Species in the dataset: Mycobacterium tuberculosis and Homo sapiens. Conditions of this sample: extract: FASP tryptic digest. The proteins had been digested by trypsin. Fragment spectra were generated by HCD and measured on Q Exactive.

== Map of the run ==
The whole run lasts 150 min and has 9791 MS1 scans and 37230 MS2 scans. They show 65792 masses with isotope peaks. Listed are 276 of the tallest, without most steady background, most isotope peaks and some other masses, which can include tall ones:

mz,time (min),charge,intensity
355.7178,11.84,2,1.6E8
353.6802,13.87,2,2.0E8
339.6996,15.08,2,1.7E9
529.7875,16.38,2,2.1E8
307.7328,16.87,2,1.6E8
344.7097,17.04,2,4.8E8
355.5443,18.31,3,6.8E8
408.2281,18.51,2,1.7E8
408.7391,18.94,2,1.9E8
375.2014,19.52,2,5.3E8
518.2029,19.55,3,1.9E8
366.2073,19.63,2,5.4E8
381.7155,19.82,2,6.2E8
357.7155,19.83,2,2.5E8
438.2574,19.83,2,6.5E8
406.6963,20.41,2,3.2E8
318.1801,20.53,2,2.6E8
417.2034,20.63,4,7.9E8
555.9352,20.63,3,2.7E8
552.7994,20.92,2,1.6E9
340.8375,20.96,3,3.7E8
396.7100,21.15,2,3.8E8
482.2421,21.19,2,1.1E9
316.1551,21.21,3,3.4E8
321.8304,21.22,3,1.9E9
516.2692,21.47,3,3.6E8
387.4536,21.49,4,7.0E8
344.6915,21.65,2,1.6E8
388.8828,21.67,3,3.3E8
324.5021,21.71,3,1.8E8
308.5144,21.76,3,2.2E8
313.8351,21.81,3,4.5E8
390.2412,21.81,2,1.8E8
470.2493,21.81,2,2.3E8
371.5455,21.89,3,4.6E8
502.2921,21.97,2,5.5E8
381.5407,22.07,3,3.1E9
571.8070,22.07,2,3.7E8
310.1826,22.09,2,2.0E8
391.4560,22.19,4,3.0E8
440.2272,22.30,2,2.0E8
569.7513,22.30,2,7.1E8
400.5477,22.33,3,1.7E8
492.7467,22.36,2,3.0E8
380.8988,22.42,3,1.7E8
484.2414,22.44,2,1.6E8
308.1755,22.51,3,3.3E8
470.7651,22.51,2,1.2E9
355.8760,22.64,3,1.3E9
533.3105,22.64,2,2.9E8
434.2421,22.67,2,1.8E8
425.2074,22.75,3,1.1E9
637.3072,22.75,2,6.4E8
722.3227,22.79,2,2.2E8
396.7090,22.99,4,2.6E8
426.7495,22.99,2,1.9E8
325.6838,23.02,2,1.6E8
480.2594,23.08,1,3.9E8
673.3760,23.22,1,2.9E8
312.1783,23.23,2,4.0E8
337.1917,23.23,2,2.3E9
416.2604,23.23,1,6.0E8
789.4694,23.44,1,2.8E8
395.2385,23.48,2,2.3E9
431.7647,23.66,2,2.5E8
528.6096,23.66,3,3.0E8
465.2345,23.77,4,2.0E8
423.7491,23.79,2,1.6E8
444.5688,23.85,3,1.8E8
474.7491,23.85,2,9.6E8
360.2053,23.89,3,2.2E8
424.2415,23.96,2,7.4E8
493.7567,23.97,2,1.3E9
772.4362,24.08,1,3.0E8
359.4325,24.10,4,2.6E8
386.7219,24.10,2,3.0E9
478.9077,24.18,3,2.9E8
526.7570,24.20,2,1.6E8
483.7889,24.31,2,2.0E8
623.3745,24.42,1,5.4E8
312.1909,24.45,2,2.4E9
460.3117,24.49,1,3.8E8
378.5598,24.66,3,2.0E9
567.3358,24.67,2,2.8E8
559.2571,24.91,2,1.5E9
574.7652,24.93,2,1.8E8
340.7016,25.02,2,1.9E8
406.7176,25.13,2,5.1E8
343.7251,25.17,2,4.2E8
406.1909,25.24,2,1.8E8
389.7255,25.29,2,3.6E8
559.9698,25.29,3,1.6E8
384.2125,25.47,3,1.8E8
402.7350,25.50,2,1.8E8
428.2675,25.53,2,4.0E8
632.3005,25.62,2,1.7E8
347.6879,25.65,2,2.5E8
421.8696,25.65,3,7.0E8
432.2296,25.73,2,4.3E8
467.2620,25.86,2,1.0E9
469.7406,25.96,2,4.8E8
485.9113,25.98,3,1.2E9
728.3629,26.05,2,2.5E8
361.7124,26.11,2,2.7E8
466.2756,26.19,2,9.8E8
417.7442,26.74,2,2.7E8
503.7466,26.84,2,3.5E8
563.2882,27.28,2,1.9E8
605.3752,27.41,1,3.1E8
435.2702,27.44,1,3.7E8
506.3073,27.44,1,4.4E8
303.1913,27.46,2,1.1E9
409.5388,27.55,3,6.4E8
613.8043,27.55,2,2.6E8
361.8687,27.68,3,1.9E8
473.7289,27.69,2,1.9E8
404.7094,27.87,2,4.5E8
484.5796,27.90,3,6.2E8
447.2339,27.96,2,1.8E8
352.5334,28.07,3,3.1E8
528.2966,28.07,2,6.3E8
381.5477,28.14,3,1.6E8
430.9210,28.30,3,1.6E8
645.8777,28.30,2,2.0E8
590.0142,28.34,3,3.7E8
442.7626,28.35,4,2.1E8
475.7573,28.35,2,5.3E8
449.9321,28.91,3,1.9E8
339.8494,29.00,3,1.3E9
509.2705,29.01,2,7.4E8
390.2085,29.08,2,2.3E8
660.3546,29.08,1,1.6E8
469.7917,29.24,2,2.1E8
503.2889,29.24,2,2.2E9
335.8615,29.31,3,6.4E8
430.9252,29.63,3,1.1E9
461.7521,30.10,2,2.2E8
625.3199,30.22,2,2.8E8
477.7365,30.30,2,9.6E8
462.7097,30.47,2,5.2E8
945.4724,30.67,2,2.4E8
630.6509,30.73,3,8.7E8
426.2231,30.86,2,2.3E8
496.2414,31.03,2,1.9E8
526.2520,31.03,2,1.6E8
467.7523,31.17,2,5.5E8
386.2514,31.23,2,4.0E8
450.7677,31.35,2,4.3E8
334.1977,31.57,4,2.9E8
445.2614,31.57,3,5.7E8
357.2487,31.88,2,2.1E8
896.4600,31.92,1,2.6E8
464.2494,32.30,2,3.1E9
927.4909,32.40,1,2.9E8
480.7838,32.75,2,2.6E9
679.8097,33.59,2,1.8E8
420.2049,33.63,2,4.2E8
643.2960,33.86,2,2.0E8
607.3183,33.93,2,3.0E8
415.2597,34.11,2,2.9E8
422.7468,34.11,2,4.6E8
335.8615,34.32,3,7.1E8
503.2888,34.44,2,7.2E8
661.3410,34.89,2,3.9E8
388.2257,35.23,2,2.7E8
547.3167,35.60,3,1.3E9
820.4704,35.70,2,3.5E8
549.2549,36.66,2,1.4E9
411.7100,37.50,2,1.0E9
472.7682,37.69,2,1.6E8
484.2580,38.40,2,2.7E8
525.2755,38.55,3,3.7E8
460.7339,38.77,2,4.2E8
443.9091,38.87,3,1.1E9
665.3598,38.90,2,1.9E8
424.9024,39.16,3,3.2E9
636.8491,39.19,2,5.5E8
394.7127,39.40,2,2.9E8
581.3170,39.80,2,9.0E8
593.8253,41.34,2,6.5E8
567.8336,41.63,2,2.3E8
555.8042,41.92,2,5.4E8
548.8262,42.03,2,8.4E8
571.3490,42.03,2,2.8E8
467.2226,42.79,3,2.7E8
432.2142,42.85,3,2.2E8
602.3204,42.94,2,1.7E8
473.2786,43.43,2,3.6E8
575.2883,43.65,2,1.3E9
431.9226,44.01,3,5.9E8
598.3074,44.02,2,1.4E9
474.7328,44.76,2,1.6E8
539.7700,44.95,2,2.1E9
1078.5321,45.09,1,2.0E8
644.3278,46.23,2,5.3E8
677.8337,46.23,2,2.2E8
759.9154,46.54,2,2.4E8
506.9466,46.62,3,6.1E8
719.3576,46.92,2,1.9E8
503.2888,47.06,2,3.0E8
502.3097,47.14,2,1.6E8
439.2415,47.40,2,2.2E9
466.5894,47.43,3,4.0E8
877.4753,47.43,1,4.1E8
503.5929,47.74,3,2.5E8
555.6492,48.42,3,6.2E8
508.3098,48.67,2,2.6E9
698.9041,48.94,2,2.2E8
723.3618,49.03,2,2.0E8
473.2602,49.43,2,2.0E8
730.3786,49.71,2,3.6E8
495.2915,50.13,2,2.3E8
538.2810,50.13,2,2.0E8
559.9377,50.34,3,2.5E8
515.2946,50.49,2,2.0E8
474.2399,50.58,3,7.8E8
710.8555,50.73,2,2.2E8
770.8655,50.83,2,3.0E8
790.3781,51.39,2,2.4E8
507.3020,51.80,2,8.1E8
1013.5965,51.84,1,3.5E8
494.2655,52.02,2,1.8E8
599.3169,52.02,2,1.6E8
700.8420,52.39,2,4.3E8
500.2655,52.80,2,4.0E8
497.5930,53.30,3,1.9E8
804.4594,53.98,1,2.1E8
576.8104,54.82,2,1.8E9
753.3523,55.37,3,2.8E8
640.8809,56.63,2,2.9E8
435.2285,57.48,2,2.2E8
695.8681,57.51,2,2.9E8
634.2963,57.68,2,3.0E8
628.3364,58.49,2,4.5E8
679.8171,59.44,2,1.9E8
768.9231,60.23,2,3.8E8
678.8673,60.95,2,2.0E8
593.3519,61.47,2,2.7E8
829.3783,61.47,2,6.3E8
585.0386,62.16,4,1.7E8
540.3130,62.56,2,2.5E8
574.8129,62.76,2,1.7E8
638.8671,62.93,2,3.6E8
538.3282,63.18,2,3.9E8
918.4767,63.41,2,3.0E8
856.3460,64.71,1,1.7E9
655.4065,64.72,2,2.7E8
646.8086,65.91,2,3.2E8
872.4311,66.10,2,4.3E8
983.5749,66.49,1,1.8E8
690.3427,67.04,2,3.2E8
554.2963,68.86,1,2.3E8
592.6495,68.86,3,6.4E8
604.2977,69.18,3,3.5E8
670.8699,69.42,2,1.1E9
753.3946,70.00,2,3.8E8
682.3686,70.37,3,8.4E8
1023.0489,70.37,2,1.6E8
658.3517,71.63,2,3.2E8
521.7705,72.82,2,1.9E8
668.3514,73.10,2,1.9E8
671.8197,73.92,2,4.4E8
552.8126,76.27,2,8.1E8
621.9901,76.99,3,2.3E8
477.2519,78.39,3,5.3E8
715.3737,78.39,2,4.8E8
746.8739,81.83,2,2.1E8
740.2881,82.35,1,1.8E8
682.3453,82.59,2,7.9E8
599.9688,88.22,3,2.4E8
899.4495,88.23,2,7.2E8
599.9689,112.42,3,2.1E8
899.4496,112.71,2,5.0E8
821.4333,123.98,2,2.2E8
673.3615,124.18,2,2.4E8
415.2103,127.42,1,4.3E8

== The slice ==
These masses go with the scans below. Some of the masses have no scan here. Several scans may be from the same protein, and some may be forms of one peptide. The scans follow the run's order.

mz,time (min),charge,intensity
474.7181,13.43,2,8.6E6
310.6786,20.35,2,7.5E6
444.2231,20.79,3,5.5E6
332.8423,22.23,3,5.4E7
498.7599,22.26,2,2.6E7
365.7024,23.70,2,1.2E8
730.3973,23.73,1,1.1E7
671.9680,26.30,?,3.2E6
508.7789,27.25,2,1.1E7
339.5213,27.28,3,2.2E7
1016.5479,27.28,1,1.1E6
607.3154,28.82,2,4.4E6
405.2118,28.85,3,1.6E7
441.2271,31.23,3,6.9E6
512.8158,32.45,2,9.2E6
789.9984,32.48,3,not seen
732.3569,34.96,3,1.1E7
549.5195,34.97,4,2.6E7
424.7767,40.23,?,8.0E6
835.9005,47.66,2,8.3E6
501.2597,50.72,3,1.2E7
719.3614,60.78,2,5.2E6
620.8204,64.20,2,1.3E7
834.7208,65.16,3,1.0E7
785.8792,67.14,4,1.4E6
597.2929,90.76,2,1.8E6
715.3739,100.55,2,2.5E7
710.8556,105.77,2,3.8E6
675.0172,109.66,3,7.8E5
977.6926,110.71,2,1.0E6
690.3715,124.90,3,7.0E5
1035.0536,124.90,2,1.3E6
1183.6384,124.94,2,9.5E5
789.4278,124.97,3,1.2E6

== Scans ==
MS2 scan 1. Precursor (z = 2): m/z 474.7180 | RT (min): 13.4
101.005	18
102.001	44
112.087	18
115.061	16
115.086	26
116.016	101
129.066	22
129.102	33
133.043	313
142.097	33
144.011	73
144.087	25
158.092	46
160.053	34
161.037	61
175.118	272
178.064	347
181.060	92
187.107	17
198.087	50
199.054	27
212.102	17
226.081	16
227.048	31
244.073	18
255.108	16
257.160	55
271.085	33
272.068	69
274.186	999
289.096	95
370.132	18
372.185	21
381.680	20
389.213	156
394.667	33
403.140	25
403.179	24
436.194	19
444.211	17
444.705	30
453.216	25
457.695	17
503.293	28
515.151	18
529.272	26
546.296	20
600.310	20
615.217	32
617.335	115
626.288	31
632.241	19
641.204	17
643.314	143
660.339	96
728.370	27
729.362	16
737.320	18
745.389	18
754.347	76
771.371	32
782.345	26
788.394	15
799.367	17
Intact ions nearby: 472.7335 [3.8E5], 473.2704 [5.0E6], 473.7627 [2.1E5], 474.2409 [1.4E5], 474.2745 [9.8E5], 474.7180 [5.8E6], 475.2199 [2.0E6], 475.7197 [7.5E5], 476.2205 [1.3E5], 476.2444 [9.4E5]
Top hit: C[Carbamidomethyl]QNR[Deamidated]DVR, probability 0.90
From: Lysozyme C (LYZ, P61626)
Annotated peaks: R-NH3 immonium 112.087, a(1) 133.043, y(1)-NH3 158.092, y(1) 175.118, y(2)-NH3 257.160, b(2)-H2O 271.085, b(2)-NH3 272.068, y(2) 274.186, b(2) 289.096, y(3)-NH3 372.185, y(3) 389.213, b(3) 403.140, y(4)-NH3 529.272, y(4) 546.296, y(5)-NH3 643.314, y(5) 660.339, y(6)-NH3 771.371, y(6) 788.394

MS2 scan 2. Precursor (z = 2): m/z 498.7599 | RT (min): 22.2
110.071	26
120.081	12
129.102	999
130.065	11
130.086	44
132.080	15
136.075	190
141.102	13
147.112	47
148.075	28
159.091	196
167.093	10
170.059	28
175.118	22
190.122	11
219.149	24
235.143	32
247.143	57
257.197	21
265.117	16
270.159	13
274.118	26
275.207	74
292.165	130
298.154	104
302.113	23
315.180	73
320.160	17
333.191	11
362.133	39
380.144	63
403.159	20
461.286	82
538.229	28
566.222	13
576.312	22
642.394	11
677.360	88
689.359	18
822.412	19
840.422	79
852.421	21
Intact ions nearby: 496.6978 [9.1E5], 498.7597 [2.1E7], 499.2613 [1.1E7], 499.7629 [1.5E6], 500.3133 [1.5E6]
Top hit: FATTSGEKR, probability 0.90
From: Molecular chaperone HtpG (J8J21_22450, A0ABD4Q6T0, Mycobacterium tuberculosis)
Annotated peaks: F immonium 120.081, y(1) 175.118, a(3) 292.165, b(3) 320.160, y(5) 576.312, y(6) 677.360, b(8) 822.412

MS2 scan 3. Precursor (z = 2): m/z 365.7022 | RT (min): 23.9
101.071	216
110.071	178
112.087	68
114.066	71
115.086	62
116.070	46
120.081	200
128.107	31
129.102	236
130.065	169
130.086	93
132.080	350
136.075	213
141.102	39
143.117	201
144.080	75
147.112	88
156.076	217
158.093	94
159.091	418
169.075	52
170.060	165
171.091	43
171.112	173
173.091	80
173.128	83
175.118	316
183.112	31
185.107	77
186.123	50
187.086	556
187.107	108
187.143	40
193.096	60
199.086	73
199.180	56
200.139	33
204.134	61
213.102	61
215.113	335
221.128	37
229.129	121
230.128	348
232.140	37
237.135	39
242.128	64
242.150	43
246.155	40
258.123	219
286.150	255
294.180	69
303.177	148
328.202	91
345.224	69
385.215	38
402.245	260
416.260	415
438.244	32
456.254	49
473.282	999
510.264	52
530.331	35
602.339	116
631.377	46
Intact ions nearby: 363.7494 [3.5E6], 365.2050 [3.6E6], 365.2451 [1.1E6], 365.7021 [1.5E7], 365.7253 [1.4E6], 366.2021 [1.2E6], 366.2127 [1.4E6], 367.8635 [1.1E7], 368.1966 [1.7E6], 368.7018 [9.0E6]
Top hit: WAAVAGR, probability 0.99
From: Transmembrane emp24 domain-containing protein 7 (TMED7, Q9Y3B3) (or a close relative)
Annotated peaks: R-NH3 immonium 112.087, y(1)-NH3 158.093, W immonium 159.091, y(1) 175.118, y(2)-NH3 215.113, a(2) 230.128, y(2) 232.140, internal AAV 242.150, b(2) 258.123, y(3)-NH3 286.150, y(3) 303.177, y(4)-NH3 385.215, y(4) 402.245, y(5)-NH3 456.254, y(5) 473.282

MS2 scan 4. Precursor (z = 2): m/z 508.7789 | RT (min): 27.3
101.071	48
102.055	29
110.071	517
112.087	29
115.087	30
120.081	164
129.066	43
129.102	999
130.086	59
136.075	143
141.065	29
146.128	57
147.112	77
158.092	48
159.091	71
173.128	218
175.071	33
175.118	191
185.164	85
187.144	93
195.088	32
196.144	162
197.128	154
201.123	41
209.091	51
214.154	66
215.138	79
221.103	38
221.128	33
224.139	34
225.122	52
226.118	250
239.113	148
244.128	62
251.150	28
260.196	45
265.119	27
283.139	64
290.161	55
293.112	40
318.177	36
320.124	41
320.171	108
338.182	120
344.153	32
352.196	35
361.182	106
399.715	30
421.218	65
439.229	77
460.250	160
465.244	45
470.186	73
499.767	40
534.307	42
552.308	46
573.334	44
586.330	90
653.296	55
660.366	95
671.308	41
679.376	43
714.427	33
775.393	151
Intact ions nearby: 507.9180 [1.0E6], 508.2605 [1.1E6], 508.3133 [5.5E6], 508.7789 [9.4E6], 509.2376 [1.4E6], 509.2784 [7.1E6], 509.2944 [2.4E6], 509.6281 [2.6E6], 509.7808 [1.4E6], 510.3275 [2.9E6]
Top hit: QPAPAITYR, probability 0.98
From: Maltase-glucoamylase (MGAM, O43451) (or a close relative)
Annotated peaks: a(1) 101.071, R-NH3 immonium 112.087, Y immonium 136.075, y(1)-NH3 158.092, y(1) 175.118, b(2)-NH3 209.091, b(2) 226.118, y(2)-H2O 320.171, y(2) 338.182, y(3)-H2O 421.218, y(3) 439.229, b(5) 465.244, y(4)-H2O 534.307, y(4) 552.308, b(7) 679.376

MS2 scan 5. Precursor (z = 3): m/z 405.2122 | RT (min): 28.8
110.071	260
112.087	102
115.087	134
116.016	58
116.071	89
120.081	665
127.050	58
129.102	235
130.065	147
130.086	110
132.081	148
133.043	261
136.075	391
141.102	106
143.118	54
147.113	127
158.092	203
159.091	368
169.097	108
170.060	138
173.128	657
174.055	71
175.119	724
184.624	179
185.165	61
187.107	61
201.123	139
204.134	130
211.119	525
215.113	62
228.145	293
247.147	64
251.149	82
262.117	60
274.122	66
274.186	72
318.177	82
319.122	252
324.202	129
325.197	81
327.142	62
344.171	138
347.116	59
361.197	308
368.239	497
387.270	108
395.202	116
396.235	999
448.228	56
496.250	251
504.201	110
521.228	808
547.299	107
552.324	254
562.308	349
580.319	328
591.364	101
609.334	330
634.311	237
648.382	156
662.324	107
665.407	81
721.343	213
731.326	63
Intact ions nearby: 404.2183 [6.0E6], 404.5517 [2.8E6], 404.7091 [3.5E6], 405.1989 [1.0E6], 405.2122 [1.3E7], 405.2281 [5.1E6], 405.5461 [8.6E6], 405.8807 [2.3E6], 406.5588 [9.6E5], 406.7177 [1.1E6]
Top hit: ARPAPSLC[Carbamidomethyl]WR, probability 0.99
From: Sialic acid-binding Ig-like lectin 5 (SIGLEC5, O15389)
Annotated peaks: R-NH3 immonium 112.087, C(cam) immonium 133.043, internal PA-CO 141.102, y(1)-NH3 158.092, W immonium 159.091, internal PA 169.097, internal SL-CO 173.128, y(1) 175.119, internal SL 201.123, b(2)-NH3 211.119, b(2) 228.145, b(5)(2+) 247.147, internal LC[Carbamidomethyl] 274.122, internal C[Carbamidomethyl]W-CO 319.122, b(3) 325.197, y(2)-NH3 344.171, internal C[Carbamidomethyl]W 347.116, y(2) 361.197, a(4) 368.239, b(4) 396.235, y(3)-NH3 504.201, y(3) 521.228, a(6) 552.324, b(6)-H2O 562.308, b(6) 580.319, y(4) 634.311, y(5) 721.343

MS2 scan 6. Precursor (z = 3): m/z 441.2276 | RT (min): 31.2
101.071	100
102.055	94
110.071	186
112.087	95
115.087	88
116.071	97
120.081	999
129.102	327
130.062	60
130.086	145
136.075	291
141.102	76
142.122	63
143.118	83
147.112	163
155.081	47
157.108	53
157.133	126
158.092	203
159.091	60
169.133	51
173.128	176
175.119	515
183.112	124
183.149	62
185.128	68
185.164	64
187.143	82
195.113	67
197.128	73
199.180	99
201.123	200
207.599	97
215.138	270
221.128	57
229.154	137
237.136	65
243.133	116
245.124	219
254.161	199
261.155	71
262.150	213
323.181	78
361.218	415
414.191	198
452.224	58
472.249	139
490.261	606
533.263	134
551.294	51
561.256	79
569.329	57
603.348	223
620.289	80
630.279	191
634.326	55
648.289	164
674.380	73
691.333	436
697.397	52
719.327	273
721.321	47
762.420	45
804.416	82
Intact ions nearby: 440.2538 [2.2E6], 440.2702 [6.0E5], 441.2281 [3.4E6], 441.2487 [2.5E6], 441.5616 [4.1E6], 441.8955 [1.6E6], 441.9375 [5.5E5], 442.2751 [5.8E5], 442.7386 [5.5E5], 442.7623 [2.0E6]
Top hit: IVFEKGEQ[Deamidated]ENK, probability 0.15; alternatively GRGFRGTGSSPSR, probability 0.15
From: 1-phosphatidylinositol 3-phosphate 5-kinase (PIKFYVE, Q9Y2I7), if the peptide is right
Annotated peaks under the best match: E immonium 102.055, F immonium 120.081, y(1)-H2O 129.102, y(1)-NH3 130.086, y(1) 147.112, a(2) 185.164, y(2) 261.155, y(5)-H2O 630.279, y(5) 648.289, b(6) 674.380

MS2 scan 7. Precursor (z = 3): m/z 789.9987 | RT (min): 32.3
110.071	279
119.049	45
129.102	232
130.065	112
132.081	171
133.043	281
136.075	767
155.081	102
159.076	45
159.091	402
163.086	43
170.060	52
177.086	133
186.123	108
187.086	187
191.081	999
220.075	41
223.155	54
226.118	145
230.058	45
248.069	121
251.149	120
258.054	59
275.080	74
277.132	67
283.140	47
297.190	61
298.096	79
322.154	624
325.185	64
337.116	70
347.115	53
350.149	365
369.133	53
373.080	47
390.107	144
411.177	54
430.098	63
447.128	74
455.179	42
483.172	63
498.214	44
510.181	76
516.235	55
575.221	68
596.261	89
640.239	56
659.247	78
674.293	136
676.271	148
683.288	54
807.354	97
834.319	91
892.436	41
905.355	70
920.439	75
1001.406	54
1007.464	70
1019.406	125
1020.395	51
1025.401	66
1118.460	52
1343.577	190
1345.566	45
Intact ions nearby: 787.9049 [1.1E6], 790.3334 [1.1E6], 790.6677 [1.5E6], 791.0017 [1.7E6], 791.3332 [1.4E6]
Top hit: YWC[Carbamidomethyl]NDGKTPGAVNAC[Carbamidomethyl]HLSC[Carbamidomethyl]SA, probability 0.99
From: Lysozyme C (LYZ, P61626)
Annotated peaks: H immonium 110.071, C(cam) immonium 133.043, Y immonium 136.075, internal PG 155.081, y(2)-H2O 159.076, W immonium 159.091, y(2) 177.086, internal GK 186.123, internal SC[Carbamidomethyl]-CO 220.075, internal HL-CO 223.155, internal PGA 226.118, internal SC[Carbamidomethyl]-H2O 230.058, internal SC[Carbamidomethyl] 248.069, internal HL 251.149, internal C[Carbamidomethyl]N 275.080, internal C[Carbamidomethyl]H 298.096, a(2) 322.154, internal PGAV 325.185, y(3) 337.116, internal WC[Carbamidomethyl] 347.115, b(2) 350.149, internal AC[Carbamidomethyl]H 369.133, internal C[Carbamidomethyl]ND 390.107, internal C[Carbamidomethyl]HL 411.177, internal C[Carbamidomethyl]NDG 447.128, internal NAC[Carbamidomethyl]H 483.172, internal C[Carbamidomethyl]HLS 498.214, b(3) 510.181, y(6) 674.293, y(7) 834.319, y(8) 905.355, y(9) 1019.406, b(8) 1025.401, y(10) 1118.460, y(13) 1343.577

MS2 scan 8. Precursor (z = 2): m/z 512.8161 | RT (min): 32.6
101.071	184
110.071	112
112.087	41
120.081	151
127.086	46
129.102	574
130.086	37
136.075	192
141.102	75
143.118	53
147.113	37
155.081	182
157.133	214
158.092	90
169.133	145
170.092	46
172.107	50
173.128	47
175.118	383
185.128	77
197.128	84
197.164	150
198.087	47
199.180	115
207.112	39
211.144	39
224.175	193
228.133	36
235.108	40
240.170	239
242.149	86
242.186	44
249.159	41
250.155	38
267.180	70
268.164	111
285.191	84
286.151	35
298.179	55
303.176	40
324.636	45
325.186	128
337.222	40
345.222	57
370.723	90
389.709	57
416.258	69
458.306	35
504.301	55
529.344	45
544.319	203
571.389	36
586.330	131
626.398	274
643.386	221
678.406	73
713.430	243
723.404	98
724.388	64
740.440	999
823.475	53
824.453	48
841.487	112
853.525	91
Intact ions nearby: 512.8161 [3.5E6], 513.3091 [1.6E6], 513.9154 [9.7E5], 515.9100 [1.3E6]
Top hit: [Carbamyl]-KLNIGPAIR, probability 0.75; alternatively K[Carbamyl]LNIGPAIR, probability 0.10
From: Protein boule-like (BOLL, Q8N9W6)
Annotated peaks under the best match: R-NH3 immonium 112.087, y(1)-NH3 158.092, b(1) 172.107, y(1) 175.118, b(2)-H2O 267.180, b(2)-NH3 268.164, b(2) 285.191, b(6)-NH3(2+) 325.186, y(7)(2+) 370.723, precursor-NH3(2+) 504.301, y(6) 626.398, y(7) 740.440, y(8) 853.525

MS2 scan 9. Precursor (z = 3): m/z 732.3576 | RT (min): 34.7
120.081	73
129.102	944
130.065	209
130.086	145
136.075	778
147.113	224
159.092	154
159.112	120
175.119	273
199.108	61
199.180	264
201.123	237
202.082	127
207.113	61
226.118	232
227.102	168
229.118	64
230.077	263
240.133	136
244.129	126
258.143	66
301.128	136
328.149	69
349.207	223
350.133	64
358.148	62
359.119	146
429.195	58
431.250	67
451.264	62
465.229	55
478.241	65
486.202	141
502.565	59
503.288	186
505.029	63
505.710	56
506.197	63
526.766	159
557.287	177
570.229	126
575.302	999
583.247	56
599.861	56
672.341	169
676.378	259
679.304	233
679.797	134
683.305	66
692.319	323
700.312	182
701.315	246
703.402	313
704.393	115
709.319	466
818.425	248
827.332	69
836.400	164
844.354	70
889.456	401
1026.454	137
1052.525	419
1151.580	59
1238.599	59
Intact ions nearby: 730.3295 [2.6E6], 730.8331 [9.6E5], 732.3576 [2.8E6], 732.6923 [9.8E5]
Top hit: NDEKNWGLSVYADKPETTK, probability 0.99
From: Alpha-1-acid glycoprotein 1 (ORM1, P02763)
Annotated peaks: y(1)-H2O 129.102, y(1)-NH3 130.086, Y immonium 136.075, y(1) 147.113, W immonium 159.092, internal PE-CO 199.108, internal LS 201.123, a(2) 202.082, internal PE 227.102, b(2) 230.077, internal EK-H2O 240.133, internal DK 244.129, internal EK 258.143, b(5)(2+) 301.128, internal PET 328.149, y(3) 349.207, internal YAD 350.133, internal NWG 358.148, b(3) 359.119, internal PETT 429.195, y(9)(2+) 526.766, y(5)-H2O 557.287, y(5) 575.302, b(5)-H2O 583.247, y(6) 703.402, y(7) 818.425, b(7)-NH3 827.332, b(7) 844.354, y(8) 889.456, b(9)-H2O 1026.454, y(9) 1052.525

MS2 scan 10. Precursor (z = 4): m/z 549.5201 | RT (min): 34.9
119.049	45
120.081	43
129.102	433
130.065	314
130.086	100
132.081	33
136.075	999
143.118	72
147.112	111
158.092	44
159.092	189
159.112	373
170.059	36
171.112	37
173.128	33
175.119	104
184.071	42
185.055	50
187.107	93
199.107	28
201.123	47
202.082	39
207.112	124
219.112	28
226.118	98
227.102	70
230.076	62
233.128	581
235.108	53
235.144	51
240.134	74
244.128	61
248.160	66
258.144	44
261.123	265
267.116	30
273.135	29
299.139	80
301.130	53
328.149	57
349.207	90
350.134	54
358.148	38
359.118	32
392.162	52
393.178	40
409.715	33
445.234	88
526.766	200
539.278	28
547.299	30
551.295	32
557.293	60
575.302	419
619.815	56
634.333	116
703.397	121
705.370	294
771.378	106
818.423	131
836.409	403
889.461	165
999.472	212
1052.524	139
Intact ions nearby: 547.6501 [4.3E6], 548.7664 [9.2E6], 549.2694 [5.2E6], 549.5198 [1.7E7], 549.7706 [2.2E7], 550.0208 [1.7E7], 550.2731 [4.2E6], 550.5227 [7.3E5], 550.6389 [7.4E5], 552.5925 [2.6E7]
Same neutral mass as scan 9, in a different charge state and at about the same time. Recurring here: scan 9's y(1), y(3), y(5), y(6), y(7), y(8), y(9) and y(9)(2+).
Top hit: NDEKNWGLSVYADKPETTK, probability 0.99
From: Alpha-1-acid glycoprotein 1 (ORM1, P02763)
Annotated peaks: y(1)-H2O 129.102, y(1)-NH3 130.086, Y immonium 136.075, y(1) 147.112, W immonium 159.092, a(2) 202.082, b(2) 230.076, b(4)-H2O(2+) 235.108, internal GLS-H2O 240.134, y(2) 248.160, internal GLS 258.144, b(5)(2+) 301.130, internal PET 328.149, y(3) 349.207, internal YAD 350.134, internal NWG 358.148, b(3) 359.118, y(7)(2+) 409.715, y(8)(2+) 445.234, y(9)(2+) 526.766, y(5)-H2O 557.293, y(5) 575.302, y(11)(2+) 619.815, y(6) 703.397, y(7) 818.423, y(8) 889.461, y(9) 1052.524

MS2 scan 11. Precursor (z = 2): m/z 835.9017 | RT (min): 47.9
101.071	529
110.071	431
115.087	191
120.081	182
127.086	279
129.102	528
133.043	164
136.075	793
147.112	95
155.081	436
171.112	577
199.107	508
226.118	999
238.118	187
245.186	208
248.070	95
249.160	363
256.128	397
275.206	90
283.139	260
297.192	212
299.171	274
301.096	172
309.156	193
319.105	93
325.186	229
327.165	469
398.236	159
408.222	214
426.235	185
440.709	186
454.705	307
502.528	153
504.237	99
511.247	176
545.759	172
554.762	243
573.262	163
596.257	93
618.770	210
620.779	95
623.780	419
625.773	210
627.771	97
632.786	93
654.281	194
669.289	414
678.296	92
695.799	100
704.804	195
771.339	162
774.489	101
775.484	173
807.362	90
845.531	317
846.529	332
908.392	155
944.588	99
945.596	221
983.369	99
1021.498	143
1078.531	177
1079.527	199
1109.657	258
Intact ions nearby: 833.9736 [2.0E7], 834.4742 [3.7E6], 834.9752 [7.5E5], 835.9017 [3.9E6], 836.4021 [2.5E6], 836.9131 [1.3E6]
Top hit: TPGAVNAC[Carbamidomethyl]HLSC[Carbamidomethyl]SALL, probability 0.99
From: Lysozyme C (LYZ, P61626)
Annotated peaks: H immonium 110.071, C(cam) immonium 133.043, a(2) 171.112, b(2) 199.107, internal PGA 226.118, b(3)-H2O 238.118, y(2) 245.186, b(3) 256.128, a(4) 299.171, internal C[Carbamidomethyl]SA-H2O 301.096, b(4)-H2O 309.156, internal C[Carbamidomethyl]SA 319.105, internal PGAV 325.186, b(4) 327.165, a(5) 398.236, b(5)-H2O 408.222, b(5) 426.235, b(9)(2+) 454.705, b(10)(2+) 511.247, b(11)-H2O(2+) 545.759, b(11)(2+) 554.762, b(12)-H2O(2+) 625.773, b(13)-H2O(2+) 669.289, b(13)(2+) 678.296, b(14)-H2O(2+) 704.804, b(8) 771.339

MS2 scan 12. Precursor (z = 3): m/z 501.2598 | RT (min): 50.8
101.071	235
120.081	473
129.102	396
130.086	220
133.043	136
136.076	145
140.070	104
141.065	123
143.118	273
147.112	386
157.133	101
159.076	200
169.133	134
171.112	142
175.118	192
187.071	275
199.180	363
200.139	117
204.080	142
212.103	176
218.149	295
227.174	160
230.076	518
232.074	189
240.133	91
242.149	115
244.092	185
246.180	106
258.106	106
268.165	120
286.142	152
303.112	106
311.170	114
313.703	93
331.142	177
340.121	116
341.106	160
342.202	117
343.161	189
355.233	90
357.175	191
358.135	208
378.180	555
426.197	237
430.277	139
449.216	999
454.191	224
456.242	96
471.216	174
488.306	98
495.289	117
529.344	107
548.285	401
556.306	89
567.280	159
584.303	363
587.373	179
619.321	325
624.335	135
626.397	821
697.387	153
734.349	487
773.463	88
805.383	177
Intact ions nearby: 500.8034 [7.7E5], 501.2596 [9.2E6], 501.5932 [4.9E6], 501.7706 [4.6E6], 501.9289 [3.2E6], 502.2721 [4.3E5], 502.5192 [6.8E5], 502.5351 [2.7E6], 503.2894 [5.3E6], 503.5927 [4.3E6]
Top hit: LLQDNIADAVAC[Carbamidomethyl]AK, probability 0.99
From: Lysozyme C (LYZ, P61626)
Annotated peaks: Q immonium 101.071, y(1)-H2O 129.102, y(1)-NH3 130.086, C(cam) immonium 133.043, y(1) 147.112, a(2) 199.180, y(2)-H2O 200.139, y(2) 218.149, b(2) 227.174, internal AVA 242.149, internal ADA 258.106, internal AC[Carbamidomethyl]A 303.112, internal VAC[Carbamidomethyl] 331.142, internal DNI 343.161, b(3) 355.233, internal LQD 357.175, internal QDN 358.135, y(3) 378.180, y(4) 449.216, internal LQDN 471.216, y(5) 548.285, a(5) 556.306, b(5)-NH3 567.280, b(5) 584.303, y(6) 619.321, b(6) 697.387, y(7) 734.349, y(8) 805.383

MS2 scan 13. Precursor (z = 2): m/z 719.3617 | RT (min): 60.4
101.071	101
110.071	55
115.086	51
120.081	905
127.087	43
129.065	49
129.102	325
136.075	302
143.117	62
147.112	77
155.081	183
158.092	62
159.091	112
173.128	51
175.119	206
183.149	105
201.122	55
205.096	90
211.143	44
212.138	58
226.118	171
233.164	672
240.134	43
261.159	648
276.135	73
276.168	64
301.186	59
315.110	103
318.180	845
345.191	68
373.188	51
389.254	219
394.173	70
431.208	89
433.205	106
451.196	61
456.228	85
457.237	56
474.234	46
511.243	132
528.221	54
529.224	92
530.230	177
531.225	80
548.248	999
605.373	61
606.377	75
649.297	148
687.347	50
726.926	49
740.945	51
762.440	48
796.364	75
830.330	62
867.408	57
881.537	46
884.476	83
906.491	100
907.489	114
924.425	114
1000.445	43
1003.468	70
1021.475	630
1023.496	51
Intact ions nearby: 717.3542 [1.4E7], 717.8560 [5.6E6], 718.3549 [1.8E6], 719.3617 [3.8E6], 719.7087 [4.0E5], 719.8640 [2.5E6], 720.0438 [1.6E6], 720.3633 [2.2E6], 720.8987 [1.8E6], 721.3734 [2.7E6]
Top hit: LFGVPGAFTPGC[Carbamidomethyl]SK, probability 0.99
From: Peroxiredoxin-5, mitochondrial (PRDX5, P30044)
Annotated peaks: internal GA-CO 101.071, F immonium 120.081, internal PG-CO 127.087, internal GA 129.065, y(1)-H2O 129.102, y(1) 147.112, internal PG 155.081, internal FG 205.096, internal PGA 226.118, a(2) 233.164, b(2) 261.159, internal GAF 276.135, internal PGC[Carbamidomethyl] 315.110, b(3) 318.180, internal PGAF 373.188, y(3) 394.173, y(4) 451.196, internal PGAFT 474.234, y(10)(2+) 511.243, y(5)-NH3 531.225, y(5) 548.248, y(6) 649.297, y(7) 796.364, y(8) 867.408, y(9) 924.425, y(10)-H2O 1003.468, y(10) 1021.475

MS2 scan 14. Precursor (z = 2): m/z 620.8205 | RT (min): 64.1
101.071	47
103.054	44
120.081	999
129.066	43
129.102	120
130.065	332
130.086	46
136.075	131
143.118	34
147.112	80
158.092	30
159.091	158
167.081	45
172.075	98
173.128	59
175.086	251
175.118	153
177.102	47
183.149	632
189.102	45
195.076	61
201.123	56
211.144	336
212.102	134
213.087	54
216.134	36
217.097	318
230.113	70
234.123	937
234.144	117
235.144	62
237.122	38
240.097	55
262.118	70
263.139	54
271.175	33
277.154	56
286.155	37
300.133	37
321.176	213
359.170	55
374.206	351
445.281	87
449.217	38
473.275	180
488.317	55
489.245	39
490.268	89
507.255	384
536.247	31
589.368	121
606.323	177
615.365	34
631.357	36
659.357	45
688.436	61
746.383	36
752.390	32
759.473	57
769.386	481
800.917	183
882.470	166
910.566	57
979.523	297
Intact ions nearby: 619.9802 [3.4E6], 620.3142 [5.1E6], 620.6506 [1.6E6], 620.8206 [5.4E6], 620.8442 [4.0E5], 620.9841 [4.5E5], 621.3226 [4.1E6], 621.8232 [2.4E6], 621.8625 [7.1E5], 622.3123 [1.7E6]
Top hit: NFPIYVWSSK, probability 0.99
From: Endoplasmin (HSP90B1, P14625)
Annotated peaks: F immonium 120.081, y(1)-H2O 129.102, y(1)-NH3 130.086, Y immonium 136.075, y(1) 147.112, W immonium 159.091, internal PI-CO 183.149, internal PI 211.144, y(2)-H2O 216.134, a(2) 234.123, y(2) 234.144, internal YV-CO 235.144, b(2) 262.118, internal YV 263.139, internal IY 277.154, internal VW 286.155, y(3) 321.176, b(3) 359.170, internal PIY 374.206, internal YVW 449.217, internal PIYV 473.275, y(4)-H2O 489.245, y(8)(2+) 490.268, y(4) 507.255, internal YVWS 536.247, y(5) 606.323, internal PIYVW 659.357, internal PIYVWS 746.383, y(6) 769.386, y(7) 882.470, y(8) 979.523

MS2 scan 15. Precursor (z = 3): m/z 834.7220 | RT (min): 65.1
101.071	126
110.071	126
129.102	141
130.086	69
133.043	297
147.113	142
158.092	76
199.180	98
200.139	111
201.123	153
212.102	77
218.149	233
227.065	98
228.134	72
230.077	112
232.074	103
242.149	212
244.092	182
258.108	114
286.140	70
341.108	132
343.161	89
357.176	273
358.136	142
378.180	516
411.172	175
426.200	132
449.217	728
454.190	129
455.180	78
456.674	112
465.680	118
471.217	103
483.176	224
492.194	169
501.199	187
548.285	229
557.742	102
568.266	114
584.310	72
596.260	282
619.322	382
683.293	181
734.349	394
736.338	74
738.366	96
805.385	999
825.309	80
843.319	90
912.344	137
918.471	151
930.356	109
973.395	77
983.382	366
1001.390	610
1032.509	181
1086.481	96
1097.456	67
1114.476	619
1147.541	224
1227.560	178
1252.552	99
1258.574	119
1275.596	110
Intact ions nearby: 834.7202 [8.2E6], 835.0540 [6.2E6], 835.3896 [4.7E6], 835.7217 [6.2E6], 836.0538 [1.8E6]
Relative to scan 12, the neutral mass is about 1000.39 Da heavier. Shared peaks include scan 12's y(1), y(2), y(3), y(4), y(5), y(6), y(7) and y(8). Shifted by that mass: scan 12's b(2) to 1227.560 (b(11) here).
Top hit: NAC[Carbamidomethyl]HLSC[Carbamidomethyl]SALLQDNIADAVAC[Carbamidomethyl]AK, probability 0.99
From: Lysozyme C (LYZ, P61626)
Annotated peaks: Q immonium 101.071, H immonium 110.071, y(1)-H2O 129.102, y(1)-NH3 130.086, C(cam) immonium 133.043, y(1) 147.113, a(2) 158.092, y(2)-H2O 200.139, y(2)-NH3 201.123, y(2) 218.149, internal NI 228.134, internal DN 230.077, internal AC[Carbamidomethyl] 232.074, internal LQ 242.149, internal QD 244.092, internal ADA 258.108, internal DAV 286.140, internal DNI 343.161, internal LQD 357.176, internal QDN 358.136, y(3) 378.180, y(4) 449.217, a(4) 455.180, b(8)-H2O(2+) 456.674, b(8)(2+) 465.680, internal LQDN 471.217, b(4) 483.176, b(9)-H2O(2+) 492.194, b(9)(2+) 501.199, y(5) 548.285, b(10)(2+) 557.742, a(5) 568.266, b(5) 596.260, y(6) 619.322, b(6) 683.293, y(7) 734.349, y(8) 805.385, b(7)-H2O 825.309, b(7) 843.319, b(8)-H2O 912.344, y(9) 918.471, b(8) 930.356, a(9) 973.395, b(9)-H2O 983.382, b(9) 1001.390, y(10) 1032.509, a(10) 1086.481, b(10)-NH3 1097.456, b(10) 1114.476, y(11) 1147.541, b(11) 1227.560, y(12)-NH3 1258.574, y(12) 1275.596

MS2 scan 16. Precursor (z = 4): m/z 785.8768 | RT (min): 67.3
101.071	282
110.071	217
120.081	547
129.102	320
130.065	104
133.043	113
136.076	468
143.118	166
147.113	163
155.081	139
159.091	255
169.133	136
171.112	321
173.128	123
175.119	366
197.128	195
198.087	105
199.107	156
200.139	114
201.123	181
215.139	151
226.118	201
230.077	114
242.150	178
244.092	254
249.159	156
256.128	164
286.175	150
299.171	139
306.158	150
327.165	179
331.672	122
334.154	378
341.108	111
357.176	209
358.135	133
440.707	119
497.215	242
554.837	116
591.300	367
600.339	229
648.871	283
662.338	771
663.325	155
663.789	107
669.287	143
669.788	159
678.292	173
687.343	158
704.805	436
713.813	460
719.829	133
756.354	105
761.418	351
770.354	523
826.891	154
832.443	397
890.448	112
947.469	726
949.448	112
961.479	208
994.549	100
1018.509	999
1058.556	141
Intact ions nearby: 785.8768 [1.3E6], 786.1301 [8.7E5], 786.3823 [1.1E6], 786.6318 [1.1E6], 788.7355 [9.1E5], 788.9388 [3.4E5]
Relative to scan 11, the neutral mass is about 1469.69 Da heavier. The peaks in common include scan 11's b(2), b(3), b(4) and b(13)(2+).
Top hit: TPGAVNAC[Carbamidomethyl]HLSC[Carbamidomethyl]SALLQDNIADAVAC[Carbamidomethyl]AK[Carbamidomethyl]R, probability 0.75
From: Lysozyme C (LYZ, P61626), if the peptide is right
Annotated peaks: Q immonium 101.071, H immonium 110.071, C(cam) immonium 133.043, internal PG 155.081, a(2) 171.112, internal LS-CO 173.128, y(1) 175.119, b(2) 199.107, internal LS 201.123, internal PGA 226.118, internal DN 230.077, internal LQ 242.150, internal QD 244.092, b(3) 256.128, a(4) 299.171, b(4) 327.165, y(5)(2+) 331.672, internal LQD 357.176, internal QDN 358.135, y(4) 591.300, y(5) 662.338, b(13)-H2O(2+) 669.287, b(13)-H2O(2+) 13C 669.788, b(13)(2+) 678.292, b(14)-H2O(2+) 704.805, b(14)(2+) 713.813, b(15)(2+) 770.354, b(16)(2+) 826.891, y(7) 832.443, y(8) 947.469, y(9) 1018.509

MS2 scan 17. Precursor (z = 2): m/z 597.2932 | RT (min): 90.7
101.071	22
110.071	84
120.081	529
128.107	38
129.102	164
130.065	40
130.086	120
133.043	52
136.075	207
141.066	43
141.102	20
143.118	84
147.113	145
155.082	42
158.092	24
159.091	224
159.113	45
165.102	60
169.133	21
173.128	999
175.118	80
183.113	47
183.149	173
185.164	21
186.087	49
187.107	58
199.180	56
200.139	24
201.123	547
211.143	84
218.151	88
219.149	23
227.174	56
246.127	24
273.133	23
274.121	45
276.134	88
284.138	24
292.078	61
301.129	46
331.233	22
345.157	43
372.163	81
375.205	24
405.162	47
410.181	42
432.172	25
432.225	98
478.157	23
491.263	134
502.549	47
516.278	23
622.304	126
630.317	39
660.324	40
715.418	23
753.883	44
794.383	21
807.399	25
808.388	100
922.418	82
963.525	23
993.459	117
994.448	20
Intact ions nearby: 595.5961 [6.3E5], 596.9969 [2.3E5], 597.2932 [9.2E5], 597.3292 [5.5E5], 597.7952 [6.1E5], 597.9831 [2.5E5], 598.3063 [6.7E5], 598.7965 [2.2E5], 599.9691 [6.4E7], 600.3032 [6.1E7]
Top hit: SLANWMC[Carbamidomethyl]LAK, probability 0.99
From: Lysozyme C (LYZ, P61626)
Annotated peaks: y(1)-H2O 129.102, y(1)-NH3 130.086, C(cam) immonium 133.043, y(1) 147.113, internal AN-CO 158.092, W immonium 159.091, a(2) 173.128, b(2)-H2O 183.113, internal AN 186.087, y(2)-H2O 200.139, b(2) 201.123, y(2) 218.151, internal C[Carbamidomethyl]L-CO 246.127, internal NW-CO 273.133, internal C[Carbamidomethyl]L 274.121, internal MC[Carbamidomethyl] 292.078, internal NW 301.129, y(3) 331.233, internal C[Carbamidomethyl]LA 345.157, internal ANW 372.163, internal MC[Carbamidomethyl]L 405.162, internal NWM 432.172, internal WMC[Carbamidomethyl] 478.157, y(4) 491.263, y(5) 622.304, y(6) 808.388, y(7) 922.418, y(8) 993.459

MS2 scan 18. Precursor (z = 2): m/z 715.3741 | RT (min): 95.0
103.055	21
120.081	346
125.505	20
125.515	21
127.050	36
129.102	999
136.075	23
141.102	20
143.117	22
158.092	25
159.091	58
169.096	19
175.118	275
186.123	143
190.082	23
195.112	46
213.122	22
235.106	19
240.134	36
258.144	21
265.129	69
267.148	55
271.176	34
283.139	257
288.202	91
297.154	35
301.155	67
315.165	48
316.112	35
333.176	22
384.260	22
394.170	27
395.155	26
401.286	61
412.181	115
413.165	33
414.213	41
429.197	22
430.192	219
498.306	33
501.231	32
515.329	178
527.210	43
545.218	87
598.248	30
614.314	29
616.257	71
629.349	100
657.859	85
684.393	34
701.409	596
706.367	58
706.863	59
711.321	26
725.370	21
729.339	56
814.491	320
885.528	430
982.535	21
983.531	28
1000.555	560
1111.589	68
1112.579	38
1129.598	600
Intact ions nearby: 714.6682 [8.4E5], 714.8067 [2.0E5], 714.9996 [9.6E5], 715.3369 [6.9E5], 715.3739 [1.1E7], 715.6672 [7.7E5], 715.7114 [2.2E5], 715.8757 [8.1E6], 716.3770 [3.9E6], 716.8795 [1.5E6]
Top hit: no peptide assigned

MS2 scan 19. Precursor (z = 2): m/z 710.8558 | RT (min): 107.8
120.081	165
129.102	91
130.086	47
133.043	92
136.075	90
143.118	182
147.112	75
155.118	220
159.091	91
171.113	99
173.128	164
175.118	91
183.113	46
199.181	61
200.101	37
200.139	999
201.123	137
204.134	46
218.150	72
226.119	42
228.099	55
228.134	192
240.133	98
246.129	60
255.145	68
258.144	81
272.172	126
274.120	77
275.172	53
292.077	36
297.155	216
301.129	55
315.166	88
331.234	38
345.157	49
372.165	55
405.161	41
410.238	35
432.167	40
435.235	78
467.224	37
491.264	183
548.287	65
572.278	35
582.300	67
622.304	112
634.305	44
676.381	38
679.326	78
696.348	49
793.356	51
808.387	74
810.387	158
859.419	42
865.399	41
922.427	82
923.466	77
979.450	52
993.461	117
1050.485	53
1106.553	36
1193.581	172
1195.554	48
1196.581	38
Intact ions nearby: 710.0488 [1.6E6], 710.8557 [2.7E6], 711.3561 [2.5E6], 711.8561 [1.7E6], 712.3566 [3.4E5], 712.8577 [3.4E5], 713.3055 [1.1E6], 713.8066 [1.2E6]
Compared with scan 17, this peptide measures about 227.13 Da heavier. Shared peaks include scan 17's y(1), y(2), y(3), y(4), y(5), y(6), y(7) and y(8).
Top hit: [Carbamidomethyl]-GISLANWMC[Carbamidomethyl]LAK, probability 0.70
From: Lysozyme C (LYZ, P61626), if the peptide is right
Annotated peaks: y(1)-H2O 129.102, y(1)-NH3 130.086, C(cam) immonium 133.043, y(1) 147.112, W immonium 159.091, a(2) 200.139, y(2)-NH3 201.123, y(2) 218.150, b(2) 228.134, internal C[Carbamidomethyl]L-CO 246.129, internal C[Carbamidomethyl]L 274.120, internal MC[Carbamidomethyl] 292.077, b(3)-H2O 297.155, internal NW 301.129, b(3) 315.166, y(3) 331.234, internal C[Carbamidomethyl]LA 345.157, internal ANW 372.165, internal MC[Carbamidomethyl]L 405.161, b(4)-H2O 410.238, internal NWM 432.167, y(4) 491.264, y(5) 622.304, y(6) 808.387, y(7) 922.427, y(8) 993.461, y(9) 1106.553, y(10) 1193.581

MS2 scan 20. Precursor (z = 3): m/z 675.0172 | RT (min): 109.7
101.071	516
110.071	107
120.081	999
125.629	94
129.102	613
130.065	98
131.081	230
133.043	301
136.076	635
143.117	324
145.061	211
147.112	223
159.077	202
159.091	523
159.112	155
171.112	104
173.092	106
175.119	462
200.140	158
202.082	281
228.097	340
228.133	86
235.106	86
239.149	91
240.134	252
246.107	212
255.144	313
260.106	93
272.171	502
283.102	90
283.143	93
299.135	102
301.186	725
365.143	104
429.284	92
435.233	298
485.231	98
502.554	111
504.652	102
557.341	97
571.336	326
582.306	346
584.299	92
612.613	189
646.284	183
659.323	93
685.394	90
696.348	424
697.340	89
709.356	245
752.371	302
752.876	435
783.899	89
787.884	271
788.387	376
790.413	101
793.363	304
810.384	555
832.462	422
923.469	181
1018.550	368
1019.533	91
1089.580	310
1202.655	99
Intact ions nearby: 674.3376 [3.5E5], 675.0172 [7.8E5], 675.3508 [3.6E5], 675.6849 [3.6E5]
Top hit: ASQGISNYLAWFQQKPGK, probability 0.99
From: Immunoglobulin kappa variable 1-16 (IGKV1-16, P04430)
Annotated peaks: Q immonium 101.071, F immonium 120.081, y(1)-H2O 129.102, a(2) 131.081, Y immonium 136.076, y(1) 147.112, b(2) 159.077, W immonium 159.091, y(3) 301.186, internal SNY 365.143, y(4) 429.284, y(5) 557.341, y(6) 685.394, y(13)(2+) 783.899, y(7) 832.462, y(8) 1018.550, y(9) 1089.580, y(10) 1202.655

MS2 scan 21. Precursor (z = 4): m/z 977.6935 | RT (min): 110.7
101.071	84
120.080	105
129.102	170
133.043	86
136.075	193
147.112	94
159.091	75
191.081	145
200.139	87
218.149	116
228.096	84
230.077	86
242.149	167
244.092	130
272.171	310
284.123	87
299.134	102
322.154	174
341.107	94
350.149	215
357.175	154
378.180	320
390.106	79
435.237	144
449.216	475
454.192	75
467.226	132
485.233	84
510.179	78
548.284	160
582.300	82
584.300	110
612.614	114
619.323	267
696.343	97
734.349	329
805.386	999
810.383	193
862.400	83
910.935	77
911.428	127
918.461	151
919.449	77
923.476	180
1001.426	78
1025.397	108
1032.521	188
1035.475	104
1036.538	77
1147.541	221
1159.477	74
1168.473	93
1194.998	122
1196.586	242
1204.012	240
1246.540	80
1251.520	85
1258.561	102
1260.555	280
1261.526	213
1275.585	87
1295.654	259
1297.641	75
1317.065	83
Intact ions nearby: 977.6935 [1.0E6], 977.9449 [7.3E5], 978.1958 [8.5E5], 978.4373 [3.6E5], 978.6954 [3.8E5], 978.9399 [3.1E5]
Compared with scan 15, this peptide measures about 1405.60 Da heavier. Recurring here: that scan's y(5), y(6), y(7), y(8), y(9), y(10), y(11) and y(12). Moved by the same mass, divided by the ion's charge: that scan's b(8)(2+) to 1168.473 (b(20)(2+) here), b(9)(2+) to 1204.012 (b(21)(2+) here), b(10)(2+) to 1260.555 (b(22)(2+) here).
Top hit: YWC[Carbamidomethyl]NDGKTPGAVNAC[Carbamidomethyl]H[Carbamidomethyl]LSC[Carbamidomethyl]SALLQDNIADAVAC[Carbamidomethyl]AK, probability 0.55; alternatively YWC[Carbamidomethyl]NDGK[Carbamidomethyl]TPGAVNAC[Carbamidomethyl]HLSC[Carbamidomethyl]SALLQDNIADAVAC[Carbamidomethyl]AK, probability 0.05
From: Lysozyme C (LYZ, P61626), if the peptide is right
Annotated peaks under the best match: Q immonium 101.071, y(1)-H2O 129.102, C(cam) immonium 133.043, Y immonium 136.075, y(1) 147.112, W immonium 159.091, y(2)-H2O 200.139, y(2) 218.149, internal ND 230.077, internal LQ 242.149, internal QD 244.092, a(2) 322.154, b(2) 350.149, internal LQD 357.175, y(3) 378.180, internal C[Carbamidomethyl]ND 390.106, y(4) 449.216, b(3) 510.179, y(5) 548.284, y(6) 619.323, y(7) 734.349, y(8) 805.386, y(9) 918.461, b(17)(2+) 1001.426, b(8) 1025.397, y(10) 1032.521, y(11) 1147.541, b(20)-H2O(2+) 1159.477, b(20)(2+) 1168.473, b(21)-H2O(2+) 1194.998, b(21)(2+) 1204.012, b(22)-H2O(2+) 1251.520, y(12)-NH3 1258.561, b(22)(2+) 1260.555, y(12) 1275.585, b(23)(2+) 1317.065

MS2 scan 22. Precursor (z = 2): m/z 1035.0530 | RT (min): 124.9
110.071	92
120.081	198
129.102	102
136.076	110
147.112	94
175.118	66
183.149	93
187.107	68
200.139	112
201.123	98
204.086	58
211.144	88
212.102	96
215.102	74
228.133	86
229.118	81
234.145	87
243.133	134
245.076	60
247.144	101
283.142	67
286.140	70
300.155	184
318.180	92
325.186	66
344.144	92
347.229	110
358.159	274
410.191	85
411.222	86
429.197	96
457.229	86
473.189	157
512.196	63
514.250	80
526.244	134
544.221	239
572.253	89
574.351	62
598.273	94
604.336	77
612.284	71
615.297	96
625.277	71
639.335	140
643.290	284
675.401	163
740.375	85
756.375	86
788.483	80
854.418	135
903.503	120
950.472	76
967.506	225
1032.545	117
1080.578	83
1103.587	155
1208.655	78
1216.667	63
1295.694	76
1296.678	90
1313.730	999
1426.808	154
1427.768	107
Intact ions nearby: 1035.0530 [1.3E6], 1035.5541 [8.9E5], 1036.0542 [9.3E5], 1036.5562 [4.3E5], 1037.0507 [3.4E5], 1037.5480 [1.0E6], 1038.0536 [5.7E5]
Top hit: ADLEDVLPLAEDITNILSK, probability 0.99
From: Vitamin D-binding protein (GC, P02774)
Annotated peaks: y(1)-H2O 129.102, y(1) 147.112, internal LP-CO 183.149, internal DV-CO 187.107, internal NI-CO 200.139, internal LS 201.123, internal LP 211.144, internal DV 215.102, internal NI 228.133, internal DL 229.118, y(2) 234.145, internal LE 243.133, internal ED 245.076, b(3) 300.155, internal EDV 344.144, y(3) 347.229, internal DLE 358.159, internal PLAE 411.222, b(4) 429.197, internal LEDV 457.229, internal DLED 473.189, internal PLAED 526.244, b(5) 544.221, y(5) 574.351, a(6) 615.297, b(6)-H2O 625.277, internal PLAEDI 639.335, b(6) 643.290, y(6) 675.401, b(7) 756.375, y(7) 788.483, y(8) 903.503, y(9) 1032.545, y(10) 1103.587, y(11) 1216.667, y(12) 1313.730, y(13) 1426.808

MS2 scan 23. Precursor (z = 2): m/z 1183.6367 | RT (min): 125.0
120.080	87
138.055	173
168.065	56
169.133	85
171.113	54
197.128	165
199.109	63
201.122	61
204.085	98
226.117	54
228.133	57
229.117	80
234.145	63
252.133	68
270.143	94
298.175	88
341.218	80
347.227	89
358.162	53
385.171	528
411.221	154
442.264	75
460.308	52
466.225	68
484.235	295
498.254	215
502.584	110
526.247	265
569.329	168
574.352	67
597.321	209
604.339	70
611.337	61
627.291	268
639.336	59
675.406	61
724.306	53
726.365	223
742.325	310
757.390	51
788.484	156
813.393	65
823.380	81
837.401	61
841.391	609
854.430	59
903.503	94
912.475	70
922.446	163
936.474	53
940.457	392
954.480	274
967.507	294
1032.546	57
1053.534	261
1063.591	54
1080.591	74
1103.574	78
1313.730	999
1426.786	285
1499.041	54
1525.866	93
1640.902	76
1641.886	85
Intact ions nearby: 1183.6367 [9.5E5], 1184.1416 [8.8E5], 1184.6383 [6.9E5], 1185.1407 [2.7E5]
Against scan 22, this peptide measures about 297.17 Da heavier. The peaks in common include that scan's y(5), y(6), y(7), y(8), y(9), y(10), y(12) and y(13). Moved by the same mass: scan 22's b(3) to 597.321 (b(6) here), b(4) to 726.365 (b(7) here), b(5) to 841.391 (b(8) here), b(6) to 940.457 (b(9) here), b(7) to 1053.534 (b(10) here).
Top hit: VPTADLEDVLPLAEDITNILSK, probability 0.99
From: Vitamin D-binding protein (GC, P02774)
Annotated peaks: a(2) 169.133, internal PT-CO 171.113, b(2) 197.128, internal PT 199.109, internal LS 201.122, internal NI 228.133, internal DL 229.117, y(2) 234.145, internal PTA-H2O 252.133, internal PTA 270.143, b(3) 298.175, internal NIL 341.218, y(3) 347.227, internal PTAD 385.171, internal PLAE 411.221, internal ITNI 442.264, y(4) 460.308, b(5)-H2O 466.225, b(5) 484.235, internal PTADL 498.254, internal PLAED 526.247, a(6) 569.329, y(5) 574.352, b(6) 597.321, internal PTADLE 627.291, y(6) 675.406, b(7) 726.365, y(7) 788.484, a(8) 813.393, b(8)-H2O 823.380, b(8) 841.391, y(8) 903.503, b(9)-H2O 922.446, b(9) 940.457, y(9) 1032.546, b(10) 1053.534, y(10) 1103.574, y(12) 1313.730, y(13) 1426.786, y(14) 1525.866, y(15) 1640.902

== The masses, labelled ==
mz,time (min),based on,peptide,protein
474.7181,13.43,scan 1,C[Carbamidomethyl]QNR[Deamidated]DVR,LYZ
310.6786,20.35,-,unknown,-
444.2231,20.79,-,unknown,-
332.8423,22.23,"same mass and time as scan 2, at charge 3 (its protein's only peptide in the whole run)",FATTSGEKR,Molecular chaperone HtpG (A0ABD4Q6T0) (rests on one peptide)
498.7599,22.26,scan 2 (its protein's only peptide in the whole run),FATTSGEKR,Molecular chaperone HtpG (A0ABD4Q6T0) (rests on one peptide)
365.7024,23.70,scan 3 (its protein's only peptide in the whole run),WAAVAGR,TMED7 (or a close relative) (rests on one peptide)
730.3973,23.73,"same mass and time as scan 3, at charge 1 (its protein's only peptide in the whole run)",WAAVAGR,TMED7 (or a close relative) (rests on one peptide)
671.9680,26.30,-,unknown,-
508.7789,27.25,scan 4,QPAPAITYR,MGAM (or a close relative)
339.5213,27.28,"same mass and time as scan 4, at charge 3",QPAPAITYR,MGAM (or a close relative)
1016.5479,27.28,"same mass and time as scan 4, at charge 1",QPAPAITYR,MGAM (or a close relative)
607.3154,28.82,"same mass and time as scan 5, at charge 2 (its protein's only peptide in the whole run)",ARPAPSLC[Carbamidomethyl]WR,SIGLEC5 (rests on one peptide)
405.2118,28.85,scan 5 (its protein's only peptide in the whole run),ARPAPSLC[Carbamidomethyl]WR,SIGLEC5 (rests on one peptide)
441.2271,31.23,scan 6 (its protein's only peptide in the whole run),IVFEKGEQ[Deamidated]ENK (only a guess),"PIKFYVE, if the peptide is right (rests on one peptide)"
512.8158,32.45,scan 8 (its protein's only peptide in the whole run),[Carbamyl]-KLNIGPAIR (site uncertain),BOLL (rests on one peptide)
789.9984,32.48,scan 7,YWC[Carbamidomethyl]NDGKTPGAVNAC[Carbamidomethyl]HLSC[Carbamidomethyl]SA,LYZ
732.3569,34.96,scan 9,NDEKNWGLSVYADKPETTK,ORM1
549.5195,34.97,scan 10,NDEKNWGLSVYADKPETTK,ORM1
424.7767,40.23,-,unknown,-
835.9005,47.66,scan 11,TPGAVNAC[Carbamidomethyl]HLSC[Carbamidomethyl]SALL,LYZ
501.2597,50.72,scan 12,LLQDNIADAVAC[Carbamidomethyl]AK,LYZ
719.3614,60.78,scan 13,LFGVPGAFTPGC[Carbamidomethyl]SK,PRDX5
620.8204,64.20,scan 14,NFPIYVWSSK,HSP90B1
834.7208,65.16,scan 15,NAC[Carbamidomethyl]HLSC[Carbamidomethyl]SALLQDNIADAVAC[Carbamidomethyl]AK,LYZ
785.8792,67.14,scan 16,TPGAVNAC[Carbamidomethyl]HLSC[Carbamidomethyl]SALLQDNIADAVAC[Carbamidomethyl]AK[Carbamidomethyl]R (uncertain),"LYZ, if the peptide is right"
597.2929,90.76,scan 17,SLANWMC[Carbamidomethyl]LAK,LYZ
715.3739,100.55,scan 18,unknown,-
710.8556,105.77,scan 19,[Carbamidomethyl]-GISLANWMC[Carbamidomethyl]LAK (uncertain),"LYZ, if the peptide is right"
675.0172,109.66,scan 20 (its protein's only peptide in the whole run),ASQGISNYLAWFQQKPGK,IGKV1-16 (rests on one peptide)
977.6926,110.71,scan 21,YWC[Carbamidomethyl]NDGKTPGAVNAC[Carbamidomethyl]H[Carbamidomethyl]LSC[Carbamidomethyl]SALLQDNIADAVAC[Carbamidomethyl]AK (uncertain),"LYZ, if the peptide is right"
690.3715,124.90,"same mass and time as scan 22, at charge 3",ADLEDVLPLAEDITNILSK,GC
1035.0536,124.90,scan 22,ADLEDVLPLAEDITNILSK,GC
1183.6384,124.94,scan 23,VPTADLEDVLPLAEDITNILSK,GC
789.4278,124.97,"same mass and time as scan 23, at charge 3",VPTADLEDVLPLAEDITNILSK,GC

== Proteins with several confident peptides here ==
- Scans 1, 7, 11, 12, 15 and 17: 6 peptides of Lysozyme C (LYZ, P61626). These scans cover residues 42-51, 81-115 and 134-140 of its 148 residues. Scans 16, 19 and 21 may belong here too.
- Scans 22 and 23: 2 peptides of Vitamin D-binding protein (GC, P02774). These scans cover residues 243-264 of its 474 residues.